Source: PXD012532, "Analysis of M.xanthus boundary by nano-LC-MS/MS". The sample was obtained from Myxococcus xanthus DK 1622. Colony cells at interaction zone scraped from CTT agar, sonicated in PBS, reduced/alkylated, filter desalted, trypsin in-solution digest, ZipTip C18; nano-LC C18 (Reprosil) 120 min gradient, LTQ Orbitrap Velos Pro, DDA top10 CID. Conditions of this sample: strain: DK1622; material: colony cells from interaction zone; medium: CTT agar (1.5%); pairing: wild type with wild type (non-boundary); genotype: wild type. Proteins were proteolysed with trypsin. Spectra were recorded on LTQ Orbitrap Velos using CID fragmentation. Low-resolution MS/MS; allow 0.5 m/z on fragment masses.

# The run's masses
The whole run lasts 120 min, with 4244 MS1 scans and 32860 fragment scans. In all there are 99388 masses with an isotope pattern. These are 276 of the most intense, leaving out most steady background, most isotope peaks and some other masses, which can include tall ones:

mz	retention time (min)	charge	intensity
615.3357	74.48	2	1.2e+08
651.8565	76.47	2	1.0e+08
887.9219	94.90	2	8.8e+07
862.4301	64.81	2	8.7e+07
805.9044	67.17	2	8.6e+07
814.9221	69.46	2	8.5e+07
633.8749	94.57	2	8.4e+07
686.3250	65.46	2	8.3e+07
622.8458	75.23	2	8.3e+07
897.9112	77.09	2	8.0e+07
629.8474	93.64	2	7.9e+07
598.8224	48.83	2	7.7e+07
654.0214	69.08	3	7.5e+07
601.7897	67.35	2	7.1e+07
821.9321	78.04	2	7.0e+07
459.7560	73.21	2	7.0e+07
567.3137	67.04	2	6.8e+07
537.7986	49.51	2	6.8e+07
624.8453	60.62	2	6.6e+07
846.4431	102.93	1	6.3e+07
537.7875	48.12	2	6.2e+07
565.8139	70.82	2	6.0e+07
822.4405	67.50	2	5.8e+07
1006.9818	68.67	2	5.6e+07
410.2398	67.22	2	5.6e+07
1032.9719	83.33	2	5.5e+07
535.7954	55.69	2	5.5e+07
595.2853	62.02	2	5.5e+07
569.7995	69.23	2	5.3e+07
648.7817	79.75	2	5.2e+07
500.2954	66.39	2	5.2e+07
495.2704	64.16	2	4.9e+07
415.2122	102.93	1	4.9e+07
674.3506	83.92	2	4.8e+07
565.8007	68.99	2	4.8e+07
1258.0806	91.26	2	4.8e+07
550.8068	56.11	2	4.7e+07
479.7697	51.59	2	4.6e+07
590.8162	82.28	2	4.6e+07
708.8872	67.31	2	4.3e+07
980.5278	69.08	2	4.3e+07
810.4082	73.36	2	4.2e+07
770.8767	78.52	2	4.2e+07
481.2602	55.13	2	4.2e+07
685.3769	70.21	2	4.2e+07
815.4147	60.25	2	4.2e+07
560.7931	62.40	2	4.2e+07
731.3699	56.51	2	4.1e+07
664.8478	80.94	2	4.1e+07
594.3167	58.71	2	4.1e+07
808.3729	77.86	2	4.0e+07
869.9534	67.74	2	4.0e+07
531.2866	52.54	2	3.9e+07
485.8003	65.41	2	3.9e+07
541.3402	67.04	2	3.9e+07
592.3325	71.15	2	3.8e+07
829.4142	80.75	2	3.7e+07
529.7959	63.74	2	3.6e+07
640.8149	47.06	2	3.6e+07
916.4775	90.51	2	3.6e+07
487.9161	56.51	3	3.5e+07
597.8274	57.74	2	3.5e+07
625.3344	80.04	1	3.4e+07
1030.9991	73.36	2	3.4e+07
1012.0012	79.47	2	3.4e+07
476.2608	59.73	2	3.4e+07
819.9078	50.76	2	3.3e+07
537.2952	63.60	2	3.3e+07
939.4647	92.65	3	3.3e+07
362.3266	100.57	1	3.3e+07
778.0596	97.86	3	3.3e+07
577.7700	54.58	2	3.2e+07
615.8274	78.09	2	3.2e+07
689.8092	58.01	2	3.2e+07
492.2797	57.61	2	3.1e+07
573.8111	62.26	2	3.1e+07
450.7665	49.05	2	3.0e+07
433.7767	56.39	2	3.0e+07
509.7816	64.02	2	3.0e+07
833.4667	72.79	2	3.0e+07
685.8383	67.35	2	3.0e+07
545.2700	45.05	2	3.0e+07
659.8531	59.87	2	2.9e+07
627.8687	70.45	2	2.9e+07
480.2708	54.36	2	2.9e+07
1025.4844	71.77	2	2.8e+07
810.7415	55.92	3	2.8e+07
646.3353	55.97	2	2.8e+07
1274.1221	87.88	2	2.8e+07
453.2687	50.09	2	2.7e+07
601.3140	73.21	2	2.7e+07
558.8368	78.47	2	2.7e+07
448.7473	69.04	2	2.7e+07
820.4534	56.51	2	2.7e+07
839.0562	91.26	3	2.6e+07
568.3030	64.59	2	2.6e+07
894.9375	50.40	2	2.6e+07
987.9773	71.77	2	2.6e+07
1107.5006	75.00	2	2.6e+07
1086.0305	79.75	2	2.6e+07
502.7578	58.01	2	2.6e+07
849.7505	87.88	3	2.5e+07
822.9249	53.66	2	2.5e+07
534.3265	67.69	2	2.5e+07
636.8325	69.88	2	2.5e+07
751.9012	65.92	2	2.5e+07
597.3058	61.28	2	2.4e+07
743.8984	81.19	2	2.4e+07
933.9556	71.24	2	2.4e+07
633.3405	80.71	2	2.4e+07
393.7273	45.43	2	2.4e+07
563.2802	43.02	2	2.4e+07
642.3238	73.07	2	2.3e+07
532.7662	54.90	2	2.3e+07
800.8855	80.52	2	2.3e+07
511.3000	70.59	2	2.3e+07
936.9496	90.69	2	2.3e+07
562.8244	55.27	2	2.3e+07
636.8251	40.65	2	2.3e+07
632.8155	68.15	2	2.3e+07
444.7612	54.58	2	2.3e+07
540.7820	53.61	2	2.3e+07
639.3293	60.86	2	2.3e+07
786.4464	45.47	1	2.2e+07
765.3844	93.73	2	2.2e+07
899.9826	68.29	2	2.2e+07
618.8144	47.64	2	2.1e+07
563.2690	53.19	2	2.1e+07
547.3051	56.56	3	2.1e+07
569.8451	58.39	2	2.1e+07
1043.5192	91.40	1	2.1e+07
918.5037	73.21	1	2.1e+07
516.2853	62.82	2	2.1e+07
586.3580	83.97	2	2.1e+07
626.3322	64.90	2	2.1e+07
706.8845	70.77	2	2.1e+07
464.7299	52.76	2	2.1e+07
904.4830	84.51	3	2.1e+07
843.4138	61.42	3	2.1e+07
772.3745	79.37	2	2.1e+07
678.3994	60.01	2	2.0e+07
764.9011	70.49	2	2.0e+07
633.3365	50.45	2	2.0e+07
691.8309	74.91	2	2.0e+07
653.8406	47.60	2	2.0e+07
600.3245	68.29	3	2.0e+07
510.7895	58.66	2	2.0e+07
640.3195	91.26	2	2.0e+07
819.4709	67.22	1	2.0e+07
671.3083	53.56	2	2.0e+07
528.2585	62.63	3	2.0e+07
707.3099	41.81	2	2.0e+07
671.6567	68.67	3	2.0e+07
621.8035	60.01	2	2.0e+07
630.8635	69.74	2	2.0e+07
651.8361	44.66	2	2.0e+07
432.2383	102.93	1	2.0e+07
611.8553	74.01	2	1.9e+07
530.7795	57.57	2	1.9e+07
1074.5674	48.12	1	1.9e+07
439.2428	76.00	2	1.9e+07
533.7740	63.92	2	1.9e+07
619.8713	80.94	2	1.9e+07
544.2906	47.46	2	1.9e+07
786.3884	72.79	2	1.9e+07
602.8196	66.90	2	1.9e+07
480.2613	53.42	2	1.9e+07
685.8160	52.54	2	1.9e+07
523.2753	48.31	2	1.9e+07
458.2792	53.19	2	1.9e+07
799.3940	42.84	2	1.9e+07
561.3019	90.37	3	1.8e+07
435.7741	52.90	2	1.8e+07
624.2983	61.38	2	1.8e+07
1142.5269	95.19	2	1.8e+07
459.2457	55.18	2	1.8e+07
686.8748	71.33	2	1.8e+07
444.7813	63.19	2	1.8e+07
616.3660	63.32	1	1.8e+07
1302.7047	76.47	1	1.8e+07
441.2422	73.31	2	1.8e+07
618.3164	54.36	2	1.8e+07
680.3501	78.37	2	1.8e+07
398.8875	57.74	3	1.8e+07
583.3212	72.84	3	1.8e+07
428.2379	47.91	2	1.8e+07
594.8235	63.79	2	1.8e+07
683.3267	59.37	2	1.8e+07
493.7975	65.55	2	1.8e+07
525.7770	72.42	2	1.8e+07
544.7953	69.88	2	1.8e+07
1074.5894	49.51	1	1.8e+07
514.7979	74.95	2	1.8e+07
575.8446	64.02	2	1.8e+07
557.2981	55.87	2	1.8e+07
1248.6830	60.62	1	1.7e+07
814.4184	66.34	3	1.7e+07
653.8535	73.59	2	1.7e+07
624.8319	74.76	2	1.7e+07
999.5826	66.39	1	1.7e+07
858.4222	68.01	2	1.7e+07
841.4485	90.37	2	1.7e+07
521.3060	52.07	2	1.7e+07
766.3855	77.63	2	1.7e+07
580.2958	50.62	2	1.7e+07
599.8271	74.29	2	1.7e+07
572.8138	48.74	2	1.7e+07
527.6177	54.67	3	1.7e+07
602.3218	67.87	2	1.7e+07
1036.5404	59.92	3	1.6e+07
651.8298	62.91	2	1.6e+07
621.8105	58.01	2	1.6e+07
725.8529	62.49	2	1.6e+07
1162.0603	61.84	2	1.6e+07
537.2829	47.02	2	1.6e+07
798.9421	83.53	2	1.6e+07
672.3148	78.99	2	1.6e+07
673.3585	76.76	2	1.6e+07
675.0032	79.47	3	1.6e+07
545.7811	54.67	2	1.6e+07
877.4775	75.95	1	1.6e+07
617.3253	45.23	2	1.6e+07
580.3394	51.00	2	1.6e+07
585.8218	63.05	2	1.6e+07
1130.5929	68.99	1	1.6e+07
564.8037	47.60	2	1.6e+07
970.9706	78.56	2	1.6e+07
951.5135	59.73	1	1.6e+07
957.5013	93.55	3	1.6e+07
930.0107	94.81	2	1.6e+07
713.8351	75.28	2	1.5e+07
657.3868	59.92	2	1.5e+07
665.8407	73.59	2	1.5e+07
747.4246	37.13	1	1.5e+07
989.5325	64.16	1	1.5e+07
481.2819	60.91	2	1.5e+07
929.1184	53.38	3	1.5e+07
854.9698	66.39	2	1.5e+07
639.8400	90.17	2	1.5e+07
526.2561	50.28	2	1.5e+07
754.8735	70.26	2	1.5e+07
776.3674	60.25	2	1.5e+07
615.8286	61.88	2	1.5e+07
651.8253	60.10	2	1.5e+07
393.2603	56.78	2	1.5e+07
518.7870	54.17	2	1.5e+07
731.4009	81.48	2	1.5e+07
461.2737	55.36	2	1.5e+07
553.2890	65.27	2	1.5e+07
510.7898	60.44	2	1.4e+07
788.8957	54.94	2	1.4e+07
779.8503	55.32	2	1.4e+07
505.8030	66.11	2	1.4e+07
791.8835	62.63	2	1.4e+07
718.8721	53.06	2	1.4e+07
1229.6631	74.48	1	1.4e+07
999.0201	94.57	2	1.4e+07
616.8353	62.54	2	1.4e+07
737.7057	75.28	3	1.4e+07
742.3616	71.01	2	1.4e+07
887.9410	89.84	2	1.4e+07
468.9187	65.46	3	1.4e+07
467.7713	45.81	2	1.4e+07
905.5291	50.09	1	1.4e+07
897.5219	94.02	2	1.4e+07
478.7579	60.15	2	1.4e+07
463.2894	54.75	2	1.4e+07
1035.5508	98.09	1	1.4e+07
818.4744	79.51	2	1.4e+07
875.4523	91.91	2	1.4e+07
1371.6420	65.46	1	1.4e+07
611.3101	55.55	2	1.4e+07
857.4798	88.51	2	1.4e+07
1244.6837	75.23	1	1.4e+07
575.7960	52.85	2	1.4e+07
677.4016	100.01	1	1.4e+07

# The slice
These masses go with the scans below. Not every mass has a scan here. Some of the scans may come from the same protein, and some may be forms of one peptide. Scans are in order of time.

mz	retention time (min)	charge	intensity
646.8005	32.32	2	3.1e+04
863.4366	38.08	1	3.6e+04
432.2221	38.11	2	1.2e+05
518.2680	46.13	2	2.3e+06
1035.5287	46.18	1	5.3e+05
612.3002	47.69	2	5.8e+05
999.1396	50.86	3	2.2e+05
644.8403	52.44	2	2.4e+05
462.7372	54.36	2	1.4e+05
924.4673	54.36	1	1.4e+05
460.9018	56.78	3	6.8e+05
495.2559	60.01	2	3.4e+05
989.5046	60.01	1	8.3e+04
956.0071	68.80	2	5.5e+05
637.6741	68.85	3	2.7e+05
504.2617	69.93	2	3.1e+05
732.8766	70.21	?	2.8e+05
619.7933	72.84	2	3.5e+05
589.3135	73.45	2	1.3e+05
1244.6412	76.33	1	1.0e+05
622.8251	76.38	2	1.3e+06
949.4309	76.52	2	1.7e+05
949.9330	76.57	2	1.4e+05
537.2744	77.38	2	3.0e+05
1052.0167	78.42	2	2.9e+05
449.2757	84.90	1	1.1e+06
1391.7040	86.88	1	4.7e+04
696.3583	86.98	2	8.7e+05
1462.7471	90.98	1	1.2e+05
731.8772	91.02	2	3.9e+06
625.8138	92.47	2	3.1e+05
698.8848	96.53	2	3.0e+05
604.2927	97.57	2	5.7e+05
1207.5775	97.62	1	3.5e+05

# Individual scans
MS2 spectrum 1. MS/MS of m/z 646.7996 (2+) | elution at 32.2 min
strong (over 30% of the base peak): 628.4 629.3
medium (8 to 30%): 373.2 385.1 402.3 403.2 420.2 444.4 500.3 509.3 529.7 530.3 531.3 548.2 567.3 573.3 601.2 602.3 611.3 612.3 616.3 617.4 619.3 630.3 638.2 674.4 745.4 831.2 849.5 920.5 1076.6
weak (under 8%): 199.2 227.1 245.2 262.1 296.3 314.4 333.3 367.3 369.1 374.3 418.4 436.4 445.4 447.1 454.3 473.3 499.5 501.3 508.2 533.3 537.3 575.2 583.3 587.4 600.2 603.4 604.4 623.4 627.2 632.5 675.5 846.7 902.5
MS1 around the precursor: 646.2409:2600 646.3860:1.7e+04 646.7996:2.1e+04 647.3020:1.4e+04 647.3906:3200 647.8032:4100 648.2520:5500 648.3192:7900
Top candidate: SETETATEAPTR (confidence 0.99)
Matched peaks: 199.2 (b2-H2O), 373.2 (y3), 374.3 (y3 M+1), 444.4 (y4), 445.4 (y4 M+1), 447.1 (b4), 530.3 (b5-H2O), 548.2 (b5), 573.3 (y5), 601.2 (b6-H2O), 619.3 (b6), 638.2 (precursor-H2O++), 674.4 (y6), 675.5 (y6 M+1), 745.4 (y7), 846.7 (y8), 849.5 (b8), 902.5 (b9-H2O), 920.5 (b9), 1076.6 (y10)

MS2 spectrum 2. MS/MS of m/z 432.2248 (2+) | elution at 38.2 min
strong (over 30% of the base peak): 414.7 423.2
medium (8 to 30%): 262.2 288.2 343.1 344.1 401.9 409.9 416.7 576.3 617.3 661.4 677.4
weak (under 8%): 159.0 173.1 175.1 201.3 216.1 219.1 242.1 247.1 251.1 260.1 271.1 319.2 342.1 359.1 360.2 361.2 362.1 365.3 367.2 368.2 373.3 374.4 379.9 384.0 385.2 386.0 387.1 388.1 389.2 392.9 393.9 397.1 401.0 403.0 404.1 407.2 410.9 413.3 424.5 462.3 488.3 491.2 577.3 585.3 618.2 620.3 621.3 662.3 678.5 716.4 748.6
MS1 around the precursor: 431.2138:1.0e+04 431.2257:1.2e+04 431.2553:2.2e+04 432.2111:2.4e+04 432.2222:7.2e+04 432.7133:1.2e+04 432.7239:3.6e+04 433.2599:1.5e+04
Top candidate: WTNTVSR (confidence 0.99)
Matched peaks: 175.1 (y1), 260.1 (a2), 262.2 (y2), 288.2 (b2), 361.2 (y3), 385.2 (b3-NH3), 423.2 (precursor-H2O++), 462.3 (y4), 576.3 (y5), 577.3 (y5 M+1), 585.3 (b5-NH3), 661.4 (a6), 677.4 (y6), 678.5 (y6 M+1)

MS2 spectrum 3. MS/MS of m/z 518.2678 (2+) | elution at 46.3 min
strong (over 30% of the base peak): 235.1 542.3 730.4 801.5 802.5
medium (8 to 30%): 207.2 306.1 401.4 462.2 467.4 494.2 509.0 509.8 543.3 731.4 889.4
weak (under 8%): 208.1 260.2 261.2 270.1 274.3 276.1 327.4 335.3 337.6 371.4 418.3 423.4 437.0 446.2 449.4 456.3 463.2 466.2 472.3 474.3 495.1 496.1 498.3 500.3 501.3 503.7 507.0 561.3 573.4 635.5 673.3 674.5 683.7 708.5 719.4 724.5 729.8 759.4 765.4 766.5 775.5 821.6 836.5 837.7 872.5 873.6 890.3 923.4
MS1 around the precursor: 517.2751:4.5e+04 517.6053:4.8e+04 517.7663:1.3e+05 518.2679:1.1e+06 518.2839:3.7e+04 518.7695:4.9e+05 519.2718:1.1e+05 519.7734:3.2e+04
Top candidate: YAAGMPQAVK (confidence 0.99)
Matched peaks: 207.2 (a2), 235.1 (b2), 306.1 (b3), 401.4 (y8++), 466.2 (a5), 494.2 (b5), 495.1 (b5 M+1), 542.3 (y5), 543.3 (y5 M+1), 673.3 (y6), 730.4 (y7), 731.4 (y7 M+1), 801.5 (y8), 802.5 (y8 M+1), 889.4 (b9), 890.3 (b9 M+1)

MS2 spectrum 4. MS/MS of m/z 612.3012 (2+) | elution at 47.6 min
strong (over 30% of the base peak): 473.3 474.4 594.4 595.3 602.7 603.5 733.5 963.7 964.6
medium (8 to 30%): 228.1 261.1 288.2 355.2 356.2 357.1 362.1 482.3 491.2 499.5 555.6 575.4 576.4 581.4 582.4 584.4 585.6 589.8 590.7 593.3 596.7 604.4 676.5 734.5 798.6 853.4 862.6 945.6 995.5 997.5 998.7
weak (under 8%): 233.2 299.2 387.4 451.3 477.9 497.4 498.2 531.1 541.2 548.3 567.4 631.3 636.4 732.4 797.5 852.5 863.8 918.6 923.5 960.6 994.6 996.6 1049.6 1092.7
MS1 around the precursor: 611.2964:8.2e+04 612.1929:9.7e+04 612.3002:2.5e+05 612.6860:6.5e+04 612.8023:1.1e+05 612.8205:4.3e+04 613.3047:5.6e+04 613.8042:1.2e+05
Top candidate: METEGTTSVLR (confidence 0.99)
Matched peaks: 233.2 (a2), 261.1 (b2), 288.2 (y2), 362.1 (b3), 387.4 (y3), 473.3 (b4-H2O or y9-H2O++), 474.4 (y4), 482.3 (y9++), 491.2 (b4), 548.3 (b5), 575.4 (y5), 576.4 (y5 M+1), 603.5 (precursor-H2O++), 631.3 (b6-H2O), 676.5 (y6), 732.4 (b7-H2O), 733.5 (y7), 734.5 (y7 M+1), 862.6 (y8), 863.8 (y8 M+1), 918.6 (b9-H2O), 945.6 (y9-H2O), 963.7 (y9), 964.6 (y9 M+1), 1049.6 (b10), 1092.7 (y10)

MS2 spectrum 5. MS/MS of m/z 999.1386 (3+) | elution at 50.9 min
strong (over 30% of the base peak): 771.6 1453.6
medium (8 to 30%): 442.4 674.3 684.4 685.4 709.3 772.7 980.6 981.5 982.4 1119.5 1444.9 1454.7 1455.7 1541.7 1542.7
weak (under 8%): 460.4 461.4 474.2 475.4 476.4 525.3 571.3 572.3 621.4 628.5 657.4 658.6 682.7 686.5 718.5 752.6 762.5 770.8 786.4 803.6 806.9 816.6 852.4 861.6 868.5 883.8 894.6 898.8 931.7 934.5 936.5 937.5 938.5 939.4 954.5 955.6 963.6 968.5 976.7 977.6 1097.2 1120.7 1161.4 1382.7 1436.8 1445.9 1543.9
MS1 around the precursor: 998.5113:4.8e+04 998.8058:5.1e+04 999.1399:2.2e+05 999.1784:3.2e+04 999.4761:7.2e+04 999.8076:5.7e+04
Top candidate: SVEPHTTPSEDTTAPPEVSTQEPVTETK selected as M+1 (confidence 0.85)
Matched peaks: 657.4 (y6-NH3), 674.3 (y6), 771.6 (y14++), 786.4 (y7-NH3), 806.9 (y15++), 936.5 (b9), 938.5 (b18++), 1119.5 (y10), 1120.7 (y10 M+1), 1382.7 (b13), 1453.6 (b14), 1454.7 (b14 M+1), 1541.7 (y14), 1542.7 (y14 M+1)

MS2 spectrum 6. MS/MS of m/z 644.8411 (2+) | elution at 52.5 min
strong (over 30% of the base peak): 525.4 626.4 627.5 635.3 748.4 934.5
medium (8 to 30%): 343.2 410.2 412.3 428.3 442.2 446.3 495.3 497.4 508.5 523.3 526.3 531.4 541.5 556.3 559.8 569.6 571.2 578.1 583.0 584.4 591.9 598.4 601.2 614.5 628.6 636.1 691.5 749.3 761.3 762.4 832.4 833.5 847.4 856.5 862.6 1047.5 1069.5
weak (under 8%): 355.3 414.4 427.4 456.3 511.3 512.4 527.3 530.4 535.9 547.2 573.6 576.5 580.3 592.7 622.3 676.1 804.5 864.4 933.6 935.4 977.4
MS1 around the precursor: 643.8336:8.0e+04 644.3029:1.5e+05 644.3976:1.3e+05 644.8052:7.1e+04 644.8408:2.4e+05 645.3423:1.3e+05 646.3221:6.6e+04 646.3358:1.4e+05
Top candidate: AVALSVGDASAEAK (confidence 0.99)
Matched peaks: 355.3 (b4), 414.4 (a5), 442.2 (b5), 523.3 (b6-H2O), 541.5 (b6), 559.8 (y12++), 576.5 (y6), 580.3 (b7-H2O), 598.4 (b7), 691.5 (y7), 748.4 (y8), 749.3 (y8 M+1), 847.4 (y9), 934.5 (y10), 935.4 (y10 M+1), 1047.5 (y11)

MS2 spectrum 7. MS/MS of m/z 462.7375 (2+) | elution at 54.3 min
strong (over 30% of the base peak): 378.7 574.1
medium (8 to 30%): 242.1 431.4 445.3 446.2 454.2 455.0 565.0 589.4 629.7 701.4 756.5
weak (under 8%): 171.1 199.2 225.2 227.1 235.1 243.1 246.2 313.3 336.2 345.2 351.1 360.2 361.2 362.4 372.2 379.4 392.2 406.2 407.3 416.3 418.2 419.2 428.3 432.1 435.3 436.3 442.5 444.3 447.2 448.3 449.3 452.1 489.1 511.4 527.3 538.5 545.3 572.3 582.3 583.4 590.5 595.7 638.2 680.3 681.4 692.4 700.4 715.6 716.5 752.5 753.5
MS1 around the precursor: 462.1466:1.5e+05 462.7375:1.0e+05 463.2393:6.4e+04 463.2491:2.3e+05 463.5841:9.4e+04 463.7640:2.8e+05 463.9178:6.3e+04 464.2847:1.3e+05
Top candidate: DGYEVTLK (confidence 0.90)
Matched peaks: 242.1 (y2-H2O), 336.2 (b3), 589.4 (y5), 752.5 (y6)

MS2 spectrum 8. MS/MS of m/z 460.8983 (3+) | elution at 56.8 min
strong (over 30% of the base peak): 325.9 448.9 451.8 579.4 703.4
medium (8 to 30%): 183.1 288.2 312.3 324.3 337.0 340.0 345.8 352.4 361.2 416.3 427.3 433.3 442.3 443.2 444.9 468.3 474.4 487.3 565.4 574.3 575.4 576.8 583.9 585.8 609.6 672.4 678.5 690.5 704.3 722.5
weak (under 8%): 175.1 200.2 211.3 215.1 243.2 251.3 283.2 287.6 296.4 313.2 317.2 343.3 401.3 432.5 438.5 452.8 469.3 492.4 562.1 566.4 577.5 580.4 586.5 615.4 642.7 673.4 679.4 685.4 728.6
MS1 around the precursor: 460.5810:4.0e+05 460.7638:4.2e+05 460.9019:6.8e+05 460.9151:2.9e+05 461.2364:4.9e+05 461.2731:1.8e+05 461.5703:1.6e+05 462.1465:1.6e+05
Top candidate: PIEQPIEFDHR (confidence 0.99)
Matched peaks: 175.1 (y1), 211.3 (b2), 283.2 (b5++), 312.3 (y2), 340.0 (b6++), 352.4 (y5++), 427.3 (y3), 468.3 (b4), 469.3 (b4 M+1), 565.4 (b5), 566.4 (b5 M+1), 574.3 (y4), 575.4 (y4 M+1), 585.8 (y9++), 678.5 (b6), 679.4 (b6 M+1), 685.4 (y5-H2O), 703.4 (y5), 704.3 (y5 M+1)

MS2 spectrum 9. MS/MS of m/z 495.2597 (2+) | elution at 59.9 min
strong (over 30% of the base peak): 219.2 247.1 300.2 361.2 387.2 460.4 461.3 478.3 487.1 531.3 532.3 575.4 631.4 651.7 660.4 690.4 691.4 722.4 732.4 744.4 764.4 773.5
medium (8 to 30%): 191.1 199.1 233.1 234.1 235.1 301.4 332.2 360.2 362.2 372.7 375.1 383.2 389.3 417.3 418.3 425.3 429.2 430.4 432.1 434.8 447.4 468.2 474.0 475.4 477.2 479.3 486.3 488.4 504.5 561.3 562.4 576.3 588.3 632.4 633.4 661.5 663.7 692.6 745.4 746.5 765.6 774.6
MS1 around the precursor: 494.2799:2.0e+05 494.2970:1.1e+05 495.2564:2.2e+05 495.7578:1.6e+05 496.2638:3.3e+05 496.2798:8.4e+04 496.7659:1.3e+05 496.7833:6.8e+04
Top candidate: IWESLDAR (confidence 0.90)
Matched peaks: 300.2 (b2), 361.2 (y3), 362.2 (y3 M+1), 429.2 (b3), 486.3 (precursor-H2O++), 561.3 (y5), 690.4 (y6), 744.4 (b6), 745.4 (b6 M+1)

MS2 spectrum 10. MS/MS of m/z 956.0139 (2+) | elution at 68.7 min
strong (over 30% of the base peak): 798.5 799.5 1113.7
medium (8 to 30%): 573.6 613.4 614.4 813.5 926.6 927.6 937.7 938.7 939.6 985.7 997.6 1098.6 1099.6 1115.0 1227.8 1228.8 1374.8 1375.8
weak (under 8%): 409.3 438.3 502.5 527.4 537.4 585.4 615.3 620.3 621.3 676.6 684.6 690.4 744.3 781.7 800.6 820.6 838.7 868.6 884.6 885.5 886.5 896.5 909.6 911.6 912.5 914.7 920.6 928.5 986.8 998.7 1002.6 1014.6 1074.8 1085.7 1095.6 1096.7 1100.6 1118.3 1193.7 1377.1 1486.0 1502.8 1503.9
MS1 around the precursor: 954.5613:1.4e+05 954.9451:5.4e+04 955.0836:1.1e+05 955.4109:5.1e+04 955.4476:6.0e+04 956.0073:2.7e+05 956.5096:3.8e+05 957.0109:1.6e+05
Top candidate: VPVLQFETAQPQANNVR (confidence 0.99)
Matched peaks: 409.3 (b4), 502.5 (y4), 537.4 (b5), 573.6 (y5), 614.4 (y11++), 684.6 (b6), 798.5 (y7), 799.5 (y7 M+1), 813.5 (b7), 896.5 (b8-H2O), 909.6 (y8-NH3), 914.7 (b8), 926.6 (y8), 927.6 (y8 M+1), 985.7 (b9), 986.8 (b9 M+1), 997.6 (y9), 998.7 (y9 M+1), 1085.7 (a10), 1095.6 (b10-H2O), 1096.7 (b10-NH3), 1098.6 (y10), 1099.6 (y10 M+1), 1113.7 (b10), 1193.7 (b11-NH3), 1227.8 (y11), 1228.8 (y11 M+1), 1374.8 (y12), 1375.8 (y12 M+1), 1502.8 (y13)

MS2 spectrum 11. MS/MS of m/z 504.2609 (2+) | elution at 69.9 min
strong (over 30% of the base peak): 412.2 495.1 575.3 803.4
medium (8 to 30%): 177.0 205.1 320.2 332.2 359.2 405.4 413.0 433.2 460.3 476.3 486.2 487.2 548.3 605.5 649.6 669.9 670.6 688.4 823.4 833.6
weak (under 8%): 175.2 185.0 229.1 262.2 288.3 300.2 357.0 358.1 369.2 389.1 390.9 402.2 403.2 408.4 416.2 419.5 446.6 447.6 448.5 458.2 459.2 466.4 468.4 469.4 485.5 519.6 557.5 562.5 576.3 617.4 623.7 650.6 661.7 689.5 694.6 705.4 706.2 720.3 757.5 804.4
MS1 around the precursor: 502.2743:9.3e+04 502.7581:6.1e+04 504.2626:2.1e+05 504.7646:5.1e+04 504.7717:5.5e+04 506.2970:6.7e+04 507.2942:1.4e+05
Top candidate: GFDLDTAIR (confidence 0.99)
Matched peaks: 175.2 (y1), 177.0 (a2), 205.1 (b2), 288.3 (y2), 320.2 (b3), 359.2 (y3), 433.2 (b4), 460.3 (y4), 495.1 (precursor-H2O++), 548.3 (b5), 575.3 (y5), 576.3 (y5 M+1), 649.6 (b6), 650.6 (b6 M+1), 688.4 (y6), 689.5 (y6 M+1), 720.3 (b7), 803.4 (y7), 804.4 (y7 M+1), 833.6 (b8)

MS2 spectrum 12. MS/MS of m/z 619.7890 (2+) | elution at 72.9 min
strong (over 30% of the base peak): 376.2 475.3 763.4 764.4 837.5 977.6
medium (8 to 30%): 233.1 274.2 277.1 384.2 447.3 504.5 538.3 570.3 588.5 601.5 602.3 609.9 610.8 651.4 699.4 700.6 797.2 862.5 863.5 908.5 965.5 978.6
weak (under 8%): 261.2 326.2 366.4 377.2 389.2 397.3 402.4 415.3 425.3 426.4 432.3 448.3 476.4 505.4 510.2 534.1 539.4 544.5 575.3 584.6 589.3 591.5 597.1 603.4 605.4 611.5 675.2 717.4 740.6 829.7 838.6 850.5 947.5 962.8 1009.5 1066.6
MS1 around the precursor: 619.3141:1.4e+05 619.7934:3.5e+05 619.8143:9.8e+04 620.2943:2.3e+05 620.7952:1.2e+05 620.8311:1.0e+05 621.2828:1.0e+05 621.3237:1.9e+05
Top candidate: ATGTAWFDDVR (confidence 0.99)
Matched peaks: 274.2 (y2), 326.2 (y5++), 384.2 (b5-H2O), 389.2 (y3), 402.4 (b5), 504.5 (y4), 570.3 (b6-H2O), 588.5 (b6), 610.8 (precursor-H2O++), 651.4 (y5), 717.4 (b7-H2O), 837.5 (y6), 838.6 (y6 M+1), 850.5 (b8), 908.5 (y7), 947.5 (b9-H2O), 965.5 (b9), 1009.5 (y8), 1066.6 (y9)

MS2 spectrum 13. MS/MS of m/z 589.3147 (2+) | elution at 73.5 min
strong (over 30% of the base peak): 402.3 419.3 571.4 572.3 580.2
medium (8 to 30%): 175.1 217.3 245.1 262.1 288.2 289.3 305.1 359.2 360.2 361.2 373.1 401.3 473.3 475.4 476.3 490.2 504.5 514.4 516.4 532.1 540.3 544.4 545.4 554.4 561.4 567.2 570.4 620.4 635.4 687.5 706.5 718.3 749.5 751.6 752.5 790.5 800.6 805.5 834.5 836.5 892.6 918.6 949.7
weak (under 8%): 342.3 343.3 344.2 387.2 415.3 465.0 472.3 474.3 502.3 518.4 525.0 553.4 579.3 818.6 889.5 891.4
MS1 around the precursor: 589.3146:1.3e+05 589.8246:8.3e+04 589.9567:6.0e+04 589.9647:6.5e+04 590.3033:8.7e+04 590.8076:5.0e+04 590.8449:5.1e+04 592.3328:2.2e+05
Top candidate: EVLSEFIANR (confidence 0.99)
Matched peaks: 175.1 (y1), 360.2 (y3), 361.2 (y3 M+1), 401.3 (a4), 473.3 (y4), 475.4 (y8++), 525.0 (y9++), 540.3 (b5-H2O), 580.2 (precursor-H2O++), 620.4 (y5), 749.5 (y6), 790.5 (a7), 800.6 (b7-H2O), 836.5 (y7), 889.5 (b8), 949.7 (y8)

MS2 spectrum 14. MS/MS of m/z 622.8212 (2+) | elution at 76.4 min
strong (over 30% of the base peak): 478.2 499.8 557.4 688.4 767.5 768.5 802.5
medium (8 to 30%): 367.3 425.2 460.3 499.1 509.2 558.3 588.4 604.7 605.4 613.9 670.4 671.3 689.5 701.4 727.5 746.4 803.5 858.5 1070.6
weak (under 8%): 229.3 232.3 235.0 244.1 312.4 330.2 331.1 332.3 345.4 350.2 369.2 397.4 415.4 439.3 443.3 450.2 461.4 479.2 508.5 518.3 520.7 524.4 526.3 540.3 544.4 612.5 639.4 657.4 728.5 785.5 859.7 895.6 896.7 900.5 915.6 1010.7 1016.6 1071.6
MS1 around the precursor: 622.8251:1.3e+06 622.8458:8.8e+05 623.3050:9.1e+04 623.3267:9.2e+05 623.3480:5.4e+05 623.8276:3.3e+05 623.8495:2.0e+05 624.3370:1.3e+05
Top candidate: FSDQPIPWVR (confidence 0.99)
Matched peaks: 235.0 (b2), 350.2 (b3), 443.3 (y3-NH3), 450.2 (a4), 460.3 (y3 or b4-H2O), 478.2 (b4), 479.2 (b4 M+1), 557.4 (y4), 558.3 (y4 M+1), 613.9 (precursor-H2O++), 670.4 (y5 or b6-H2O), 688.4 (b6), 689.5 (b6 M+1), 767.5 (y6), 768.5 (y6 M+1), 785.5 (b7), 895.6 (y7), 896.7 (y7 M+1), 1010.7 (y8), 1070.6 (b9), 1071.6 (b9 M+1)

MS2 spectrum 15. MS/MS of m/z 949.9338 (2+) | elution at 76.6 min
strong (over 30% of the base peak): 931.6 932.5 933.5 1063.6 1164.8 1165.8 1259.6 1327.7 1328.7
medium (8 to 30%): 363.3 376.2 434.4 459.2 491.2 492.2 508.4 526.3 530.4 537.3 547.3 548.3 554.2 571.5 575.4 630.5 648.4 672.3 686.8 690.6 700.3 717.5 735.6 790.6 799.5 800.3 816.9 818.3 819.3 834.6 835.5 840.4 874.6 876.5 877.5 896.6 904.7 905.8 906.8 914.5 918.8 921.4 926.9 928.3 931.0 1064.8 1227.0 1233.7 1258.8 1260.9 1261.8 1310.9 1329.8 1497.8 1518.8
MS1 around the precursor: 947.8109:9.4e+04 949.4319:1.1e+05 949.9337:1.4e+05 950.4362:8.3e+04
Top candidate: DGNNGLYTNDWTLADTK selected as M+1 (confidence 0.50) or DGNN(deam)GLYTNDWTLADTK (confidence 0.40) or DGN(deam)NGLYTNDWTLADTK (confidence 0.10)
Matched peaks (first sequence): 363.3 (y3), 434.4 (y4), 530.4 (y5-NH3), 547.3 (y5), 548.3 (y5 M+1), 571.5 (b6), 630.5 (y6-H2O), 648.4 (y6), 717.5 (b7-NH3), 834.6 (y7), 931.6 (b9-H2O or y8-H2O), 932.5 (b9-NH3 or y8-NH3), 1063.6 (y9), 1064.8 (y9 M+1), 1164.8 (y10), 1165.8 (y10 M+1), 1233.7 (b11-NH3), 1327.7 (y11), 1328.7 (y11 M+1), 1497.8 (y13), 1518.8 (b14-NH3)

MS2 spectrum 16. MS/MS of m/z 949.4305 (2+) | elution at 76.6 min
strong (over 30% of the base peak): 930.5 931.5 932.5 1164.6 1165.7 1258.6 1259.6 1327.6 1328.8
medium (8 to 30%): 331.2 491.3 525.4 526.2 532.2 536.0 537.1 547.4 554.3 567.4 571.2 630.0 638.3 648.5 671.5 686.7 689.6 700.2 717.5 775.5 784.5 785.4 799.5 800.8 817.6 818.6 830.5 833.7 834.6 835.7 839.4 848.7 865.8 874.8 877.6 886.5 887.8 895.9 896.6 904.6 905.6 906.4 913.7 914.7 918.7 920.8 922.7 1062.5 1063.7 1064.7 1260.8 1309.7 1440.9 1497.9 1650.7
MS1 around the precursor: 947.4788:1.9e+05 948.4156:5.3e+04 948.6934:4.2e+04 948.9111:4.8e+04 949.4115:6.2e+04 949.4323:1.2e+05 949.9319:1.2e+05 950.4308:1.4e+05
Top candidate: DGNNGLYTNDWTLADTK (confidence 0.99)
Matched peaks: 547.4 (y5), 554.3 (b6-NH3), 571.2 (b6), 648.5 (y6), 717.5 (b7-NH3), 817.6 (y7-NH3 or b8-H2O), 834.6 (y7), 835.7 (y7 M+1), 1063.7 (y9), 1064.7 (y9 M+1), 1164.6 (y10), 1165.7 (y10 M+1), 1309.7 (y11-H2O), 1327.6 (y11), 1328.8 (y11 M+1), 1440.9 (y12), 1497.9 (y13), 1650.7 (b15)

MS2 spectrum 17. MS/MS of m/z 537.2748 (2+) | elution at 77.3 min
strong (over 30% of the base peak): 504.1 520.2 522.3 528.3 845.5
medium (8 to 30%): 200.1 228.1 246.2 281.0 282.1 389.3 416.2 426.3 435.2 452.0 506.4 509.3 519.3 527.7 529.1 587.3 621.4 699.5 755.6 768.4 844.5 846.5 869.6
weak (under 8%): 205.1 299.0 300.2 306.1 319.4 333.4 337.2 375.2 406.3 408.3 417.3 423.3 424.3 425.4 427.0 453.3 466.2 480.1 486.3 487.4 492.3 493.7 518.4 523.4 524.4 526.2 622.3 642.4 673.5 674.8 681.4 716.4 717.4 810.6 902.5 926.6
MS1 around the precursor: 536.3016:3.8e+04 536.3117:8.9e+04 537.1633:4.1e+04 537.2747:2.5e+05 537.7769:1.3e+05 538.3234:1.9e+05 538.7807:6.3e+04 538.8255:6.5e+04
Top candidate: FGTFVFEAR (confidence 0.99)
Matched peaks: 246.2 (y2), 375.2 (y3), 426.3 (y7-H2O++), 435.2 (b4-H2O or y7++), 453.3 (b4), 522.3 (y4), 523.4 (y4 M+1), 528.3 (precursor-H2O++), 621.4 (y5), 622.3 (y5 M+1), 681.4 (b6-H2O), 699.5 (b6), 768.4 (y6), 869.6 (y7), 926.6 (y8)

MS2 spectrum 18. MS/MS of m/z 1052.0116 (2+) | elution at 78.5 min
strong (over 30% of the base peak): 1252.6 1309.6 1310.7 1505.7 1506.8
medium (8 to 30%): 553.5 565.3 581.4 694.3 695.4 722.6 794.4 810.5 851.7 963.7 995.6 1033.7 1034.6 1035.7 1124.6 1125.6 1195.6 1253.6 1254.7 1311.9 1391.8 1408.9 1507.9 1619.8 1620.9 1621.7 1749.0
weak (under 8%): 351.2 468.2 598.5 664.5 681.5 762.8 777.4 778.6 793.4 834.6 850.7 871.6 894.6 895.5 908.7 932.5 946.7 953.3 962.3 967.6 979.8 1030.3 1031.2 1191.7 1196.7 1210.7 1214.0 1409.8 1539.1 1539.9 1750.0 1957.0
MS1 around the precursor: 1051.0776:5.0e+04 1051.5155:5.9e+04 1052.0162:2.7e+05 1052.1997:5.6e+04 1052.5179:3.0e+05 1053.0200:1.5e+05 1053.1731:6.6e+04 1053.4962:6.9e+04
Top candidate: GLAIENPVGGAETTVESEAMK (confidence 0.99)
Matched peaks: 565.3 (y5), 581.4 (b6-NH3), 694.3 (y6), 695.4 (b7), 777.4 (b8-NH3), 793.4 (y7), 794.4 (b8), 810.5 (y16++), 834.6 (b9-NH3), 851.7 (b9), 894.6 (y8), 908.7 (b10), 995.6 (y9), 1124.6 (y10), 1125.6 (y10 M+1), 1191.7 (b13-H2O), 1195.6 (y11), 1196.7 (y11 M+1), 1252.6 (y12), 1253.6 (y12 M+1), 1309.6 (y13), 1391.8 (b15-H2O), 1408.9 (y14), 1409.8 (b15), 1505.7 (y15), 1506.8 (y15 M+1), 1619.8 (y16), 1620.9 (y16 M+1), 1749.0 (y17), 1750.0 (y17 M+1), 1957.0 (b20)

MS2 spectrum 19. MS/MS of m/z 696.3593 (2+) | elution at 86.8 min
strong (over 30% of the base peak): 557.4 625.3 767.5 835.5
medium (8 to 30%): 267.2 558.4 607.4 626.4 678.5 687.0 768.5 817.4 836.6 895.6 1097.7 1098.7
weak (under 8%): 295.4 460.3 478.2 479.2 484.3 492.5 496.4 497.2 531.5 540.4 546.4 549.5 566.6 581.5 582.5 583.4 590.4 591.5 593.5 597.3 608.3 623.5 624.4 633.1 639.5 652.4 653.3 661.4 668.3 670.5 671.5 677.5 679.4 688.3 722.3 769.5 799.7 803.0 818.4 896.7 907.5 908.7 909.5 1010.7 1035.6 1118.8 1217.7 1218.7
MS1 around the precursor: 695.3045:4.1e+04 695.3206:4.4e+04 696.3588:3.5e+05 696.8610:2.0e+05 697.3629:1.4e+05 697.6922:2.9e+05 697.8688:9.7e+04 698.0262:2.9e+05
Compared with scan 14, the neutral mass is about 147.08 Da heavier. The peaks in common include scan 14's y4, y6, y7 and y8. Moved by the same mass: that scan's b3 to 497.2 (b4 here), b4 to 625.3 (b5 here), b6 to 835.5 (b7 here), b9 to 1217.7 (b10 here).
Top candidate: FFSDQPIPWVR (confidence 0.99)
Matched peaks: 267.2 (a2), 295.4 (b2), 460.3 (y3), 479.2 (b4-H2O), 497.2 (b4), 557.4 (y4), 558.4 (y4 M+1), 607.4 (b5-H2O), 625.3 (b5), 626.4 (b5 M+1), 670.5 (y5), 722.3 (b6), 767.5 (y6), 768.5 (y6 M+1), 817.4 (b7-H2O), 835.5 (b7), 836.6 (b7 M+1), 895.6 (y7), 896.7 (y7 M+1), 1010.7 (y8), 1097.7 (y9), 1098.7 (y9 M+1), 1118.8 (b9), 1217.7 (b10), 1218.7 (b10 M+1)

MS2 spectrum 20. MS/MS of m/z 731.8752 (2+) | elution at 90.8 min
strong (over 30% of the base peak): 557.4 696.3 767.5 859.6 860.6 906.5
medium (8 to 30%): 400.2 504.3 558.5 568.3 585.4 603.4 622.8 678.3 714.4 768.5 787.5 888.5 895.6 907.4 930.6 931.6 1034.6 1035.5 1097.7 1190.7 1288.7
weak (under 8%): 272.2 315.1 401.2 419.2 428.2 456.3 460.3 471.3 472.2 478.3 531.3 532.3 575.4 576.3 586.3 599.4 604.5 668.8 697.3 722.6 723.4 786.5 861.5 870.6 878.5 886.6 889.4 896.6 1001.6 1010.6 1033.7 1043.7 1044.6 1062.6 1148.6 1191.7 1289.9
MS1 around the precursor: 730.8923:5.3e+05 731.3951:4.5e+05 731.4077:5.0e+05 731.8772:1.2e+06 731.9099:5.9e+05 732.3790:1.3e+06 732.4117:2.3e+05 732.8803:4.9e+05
Relative to scan 19, this peptide measures about 71.03 Da heavier. The peaks in common include scan 19's y3, y4, y6, y7, y8 and y9. Shifted by that mass: scan 19's b4 to 568.3 (b5 here), b5 to 696.3 (b6 here), b7 to 906.5 (b8 here), b10 to 1288.7 (b11 here).
Top candidate: AFFSDQPIPWVR (confidence 0.99)
Matched peaks: 460.3 (y3), 557.4 (y4), 558.5 (y4 M+1), 568.3 (b5), 622.8 (y10++), 678.3 (b6-H2O), 696.3 (b6), 697.3 (b6 M+1), 767.5 (y6), 768.5 (y6 M+1), 888.5 (b8-H2O), 895.6 (y7), 896.6 (y7 M+1), 906.5 (b8), 907.4 (b8 M+1), 1010.6 (y8), 1097.7 (y9), 1288.7 (b11), 1289.9 (b11 M+1)

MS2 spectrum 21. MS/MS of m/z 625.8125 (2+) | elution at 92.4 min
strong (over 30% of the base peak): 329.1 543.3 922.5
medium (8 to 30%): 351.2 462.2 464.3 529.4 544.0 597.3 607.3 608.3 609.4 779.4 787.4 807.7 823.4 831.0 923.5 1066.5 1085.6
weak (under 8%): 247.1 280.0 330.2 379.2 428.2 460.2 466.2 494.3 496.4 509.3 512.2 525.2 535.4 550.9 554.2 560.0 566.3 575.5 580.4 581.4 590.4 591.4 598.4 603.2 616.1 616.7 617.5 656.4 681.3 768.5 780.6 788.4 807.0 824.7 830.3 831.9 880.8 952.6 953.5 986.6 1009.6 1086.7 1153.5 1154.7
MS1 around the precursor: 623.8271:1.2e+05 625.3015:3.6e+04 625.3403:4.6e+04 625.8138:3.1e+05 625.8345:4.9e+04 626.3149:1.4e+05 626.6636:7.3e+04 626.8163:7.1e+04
Top candidate: VHNLPDFVYF (confidence 0.99)
Matched peaks: 329.1 (y2), 351.2 (b3), 428.2 (y3), 464.3 (b4), 543.3 (b5-H2O or b9++), 787.4 (y6), 788.4 (y6 M+1), 823.4 (b7), 922.5 (b8), 923.5 (b8 M+1), 1085.6 (b9), 1086.7 (b9 M+1)

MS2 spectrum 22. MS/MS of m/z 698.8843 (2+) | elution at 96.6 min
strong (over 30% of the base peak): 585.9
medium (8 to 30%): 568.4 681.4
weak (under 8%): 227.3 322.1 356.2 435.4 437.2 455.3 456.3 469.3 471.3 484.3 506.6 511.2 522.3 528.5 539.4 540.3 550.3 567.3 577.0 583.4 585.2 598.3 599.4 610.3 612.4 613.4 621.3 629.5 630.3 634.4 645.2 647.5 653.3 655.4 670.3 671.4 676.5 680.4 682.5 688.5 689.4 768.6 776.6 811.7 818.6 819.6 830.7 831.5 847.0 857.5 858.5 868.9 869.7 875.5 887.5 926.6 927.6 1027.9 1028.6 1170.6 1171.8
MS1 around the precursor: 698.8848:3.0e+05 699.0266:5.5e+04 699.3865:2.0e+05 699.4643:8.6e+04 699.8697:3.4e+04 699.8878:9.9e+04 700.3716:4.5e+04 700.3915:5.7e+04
Compared with scan 17, the neutral mass is about 323.22 Da heavier. Recurring here: scan 17's y4, y5 and y8.
Top candidate: LLPFGTFVFEAR (confidence 0.99)
Matched peaks: 435.4 (y7++), 522.3 (y4), 585.9 (y10++), 621.3 (y5), 857.5 (b8-H2O), 875.5 (b8), 926.6 (y8), 927.6 (y8 M+1), 1170.6 (y10)

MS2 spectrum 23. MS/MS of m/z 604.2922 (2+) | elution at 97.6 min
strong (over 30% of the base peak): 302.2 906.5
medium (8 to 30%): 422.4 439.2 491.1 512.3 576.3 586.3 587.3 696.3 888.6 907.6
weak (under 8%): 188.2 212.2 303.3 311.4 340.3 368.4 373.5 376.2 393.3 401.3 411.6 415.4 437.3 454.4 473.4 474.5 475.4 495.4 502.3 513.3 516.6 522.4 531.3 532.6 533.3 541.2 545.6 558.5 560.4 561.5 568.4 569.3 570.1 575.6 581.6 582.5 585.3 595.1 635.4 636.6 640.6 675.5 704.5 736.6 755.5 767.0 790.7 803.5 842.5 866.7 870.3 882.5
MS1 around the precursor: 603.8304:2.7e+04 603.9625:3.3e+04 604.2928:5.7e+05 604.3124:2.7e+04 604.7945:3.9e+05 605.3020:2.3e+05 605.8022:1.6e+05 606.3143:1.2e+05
Compared with scan 20, the neutral mass is about 255.17 Da lighter. The peaks in common include scan 20's b5, b6 and b8. Moved by the same mass: that scan's y4 to 302.2 (y2 here), y6 to 512.3 (y4 here), y9 to 842.5 (y7 here).
Top candidate: AFFSDQPIPW (confidence 0.99)
Matched peaks: 302.2 (y2), 415.4 (y3), 512.3 (y4), 513.3 (y4 M+1), 568.4 (b5), 696.3 (b6), 842.5 (y7), 888.6 (b8-H2O), 906.5 (b8), 907.6 (b8 M+1)

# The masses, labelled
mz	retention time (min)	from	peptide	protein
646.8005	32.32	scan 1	SETETATEAPTR	Uncharacterized protein (Q1DEJ9)
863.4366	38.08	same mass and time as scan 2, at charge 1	WTNTVSR	Cytochrome c (Q1CZG0)
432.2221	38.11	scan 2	WTNTVSR	Cytochrome c (Q1CZG0)
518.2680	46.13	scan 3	YAAGMPQAVK	DUF3817 domain-containing protein (Q1CVQ8)
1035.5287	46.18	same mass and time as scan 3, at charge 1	YAAGMPQAVK	DUF3817 domain-containing protein (Q1CVQ8)
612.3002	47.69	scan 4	METEGTTSVLR	Uncharacterized protein (Q1DEJ9)
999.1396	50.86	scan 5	SVEPHTTPSEDTTAPPEVSTQEPVTETK selected as M+1	Uncharacterized protein (Q1DEJ9)
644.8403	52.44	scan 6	AVALSVGDASAEAK	3-hydroxyisobutyryl-CoA hydrolase (Q1D8V8)
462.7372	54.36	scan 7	DGYEVTLK	Peptidase M1 membrane alanine aminopeptidase domain-containing protein (Q1D7L1)
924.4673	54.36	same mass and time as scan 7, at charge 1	DGYEVTLK	Peptidase M1 membrane alanine aminopeptidase domain-containing protein (Q1D7L1)
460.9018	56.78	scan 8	PIEQPIEFDHR	Cytochrome c (Q1CZG0)
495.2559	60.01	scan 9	IWESLDAR	Uncharacterized protein (Q1DEJ9)
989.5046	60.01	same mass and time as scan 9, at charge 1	IWESLDAR	Uncharacterized protein (Q1DEJ9)
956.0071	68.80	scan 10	VPVLQFETAQPQANNVR	Uncharacterized protein (Q1DEJ9)
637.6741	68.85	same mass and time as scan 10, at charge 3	VPVLQFETAQPQANNVR	Uncharacterized protein (Q1DEJ9)
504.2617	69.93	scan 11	GFDLDTAIR	Peptidase M1 membrane alanine aminopeptidase domain-containing protein (Q1D7L1)
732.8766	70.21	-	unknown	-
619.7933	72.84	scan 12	ATGTAWFDDVR	Peptidase M1 membrane alanine aminopeptidase domain-containing protein (Q1D7L1)
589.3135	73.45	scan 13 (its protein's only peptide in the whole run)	EVLSEFIANR	batA (rests on one peptide)
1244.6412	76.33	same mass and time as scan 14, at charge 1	FSDQPIPWVR	Cytochrome c (Q1CZG0)
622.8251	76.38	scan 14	FSDQPIPWVR	Cytochrome c (Q1CZG0)
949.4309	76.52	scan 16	DGNNGLYTNDWTLADTK	Peptidase M1 membrane alanine aminopeptidase domain-containing protein (Q1D7L1)
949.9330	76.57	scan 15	DGNNGLYTNDWTLADTK selected as M+1 (uncertain)	Peptidase M1 membrane alanine aminopeptidase domain-containing protein (Q1D7L1)
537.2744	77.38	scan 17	FGTFVFEAR	DUF3817 domain-containing protein (Q1CVQ8)
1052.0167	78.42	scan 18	GLAIENPVGGAETTVESEAMK	Peptidase M1 membrane alanine aminopeptidase domain-containing protein (Q1D7L1)
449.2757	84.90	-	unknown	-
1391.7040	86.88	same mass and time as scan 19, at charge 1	FFSDQPIPWVR	Cytochrome c (Q1CZG0)
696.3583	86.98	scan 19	FFSDQPIPWVR	Cytochrome c (Q1CZG0)
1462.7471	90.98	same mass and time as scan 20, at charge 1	AFFSDQPIPWVR	Cytochrome c (Q1CZG0)
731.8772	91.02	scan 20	AFFSDQPIPWVR	Cytochrome c (Q1CZG0)
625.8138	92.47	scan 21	VHNLPDFVYF	Cytochrome c (Q1CZG0)
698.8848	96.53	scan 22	LLPFGTFVFEAR	DUF3817 domain-containing protein (Q1CVQ8)
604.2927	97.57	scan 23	AFFSDQPIPW	Cytochrome c (Q1CZG0)
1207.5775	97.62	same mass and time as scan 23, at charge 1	AFFSDQPIPW	Cytochrome c (Q1CZG0)

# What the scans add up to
- Scans 1, 4, 5, 9 and 10: 5 peptides of Uncharacterized protein (MXAN_0656, Q1DEJ9). These scans cover residues 93-132, 327-337, 380-387 and 411-427 of its 477 residues.
- Scans 2, 8, 14, 19, 20, 21 and 23: 7 peptides of Cytochrome c (MXAN_6078, Q1CZG0). These scans cover residues 9-15, 47-57 and 108-129 of its 220 residues.
- Scans 3, 17 and 22: 3 peptides of DUF3817 domain-containing protein (MXAN_7409, Q1CVQ8). These scans cover residues 32-41 and 80-91 of its 105 residues.
- Scans 7, 11, 12, 15, 16 and 18: 5 peptides of Peptidase M1 membrane alanine aminopeptidase domain-containing protein (MXAN_3159, Q1D7L1). These scans cover residues 77-97, 176-186, 460-476, 560-568 and 837-844 of its 1103 residues.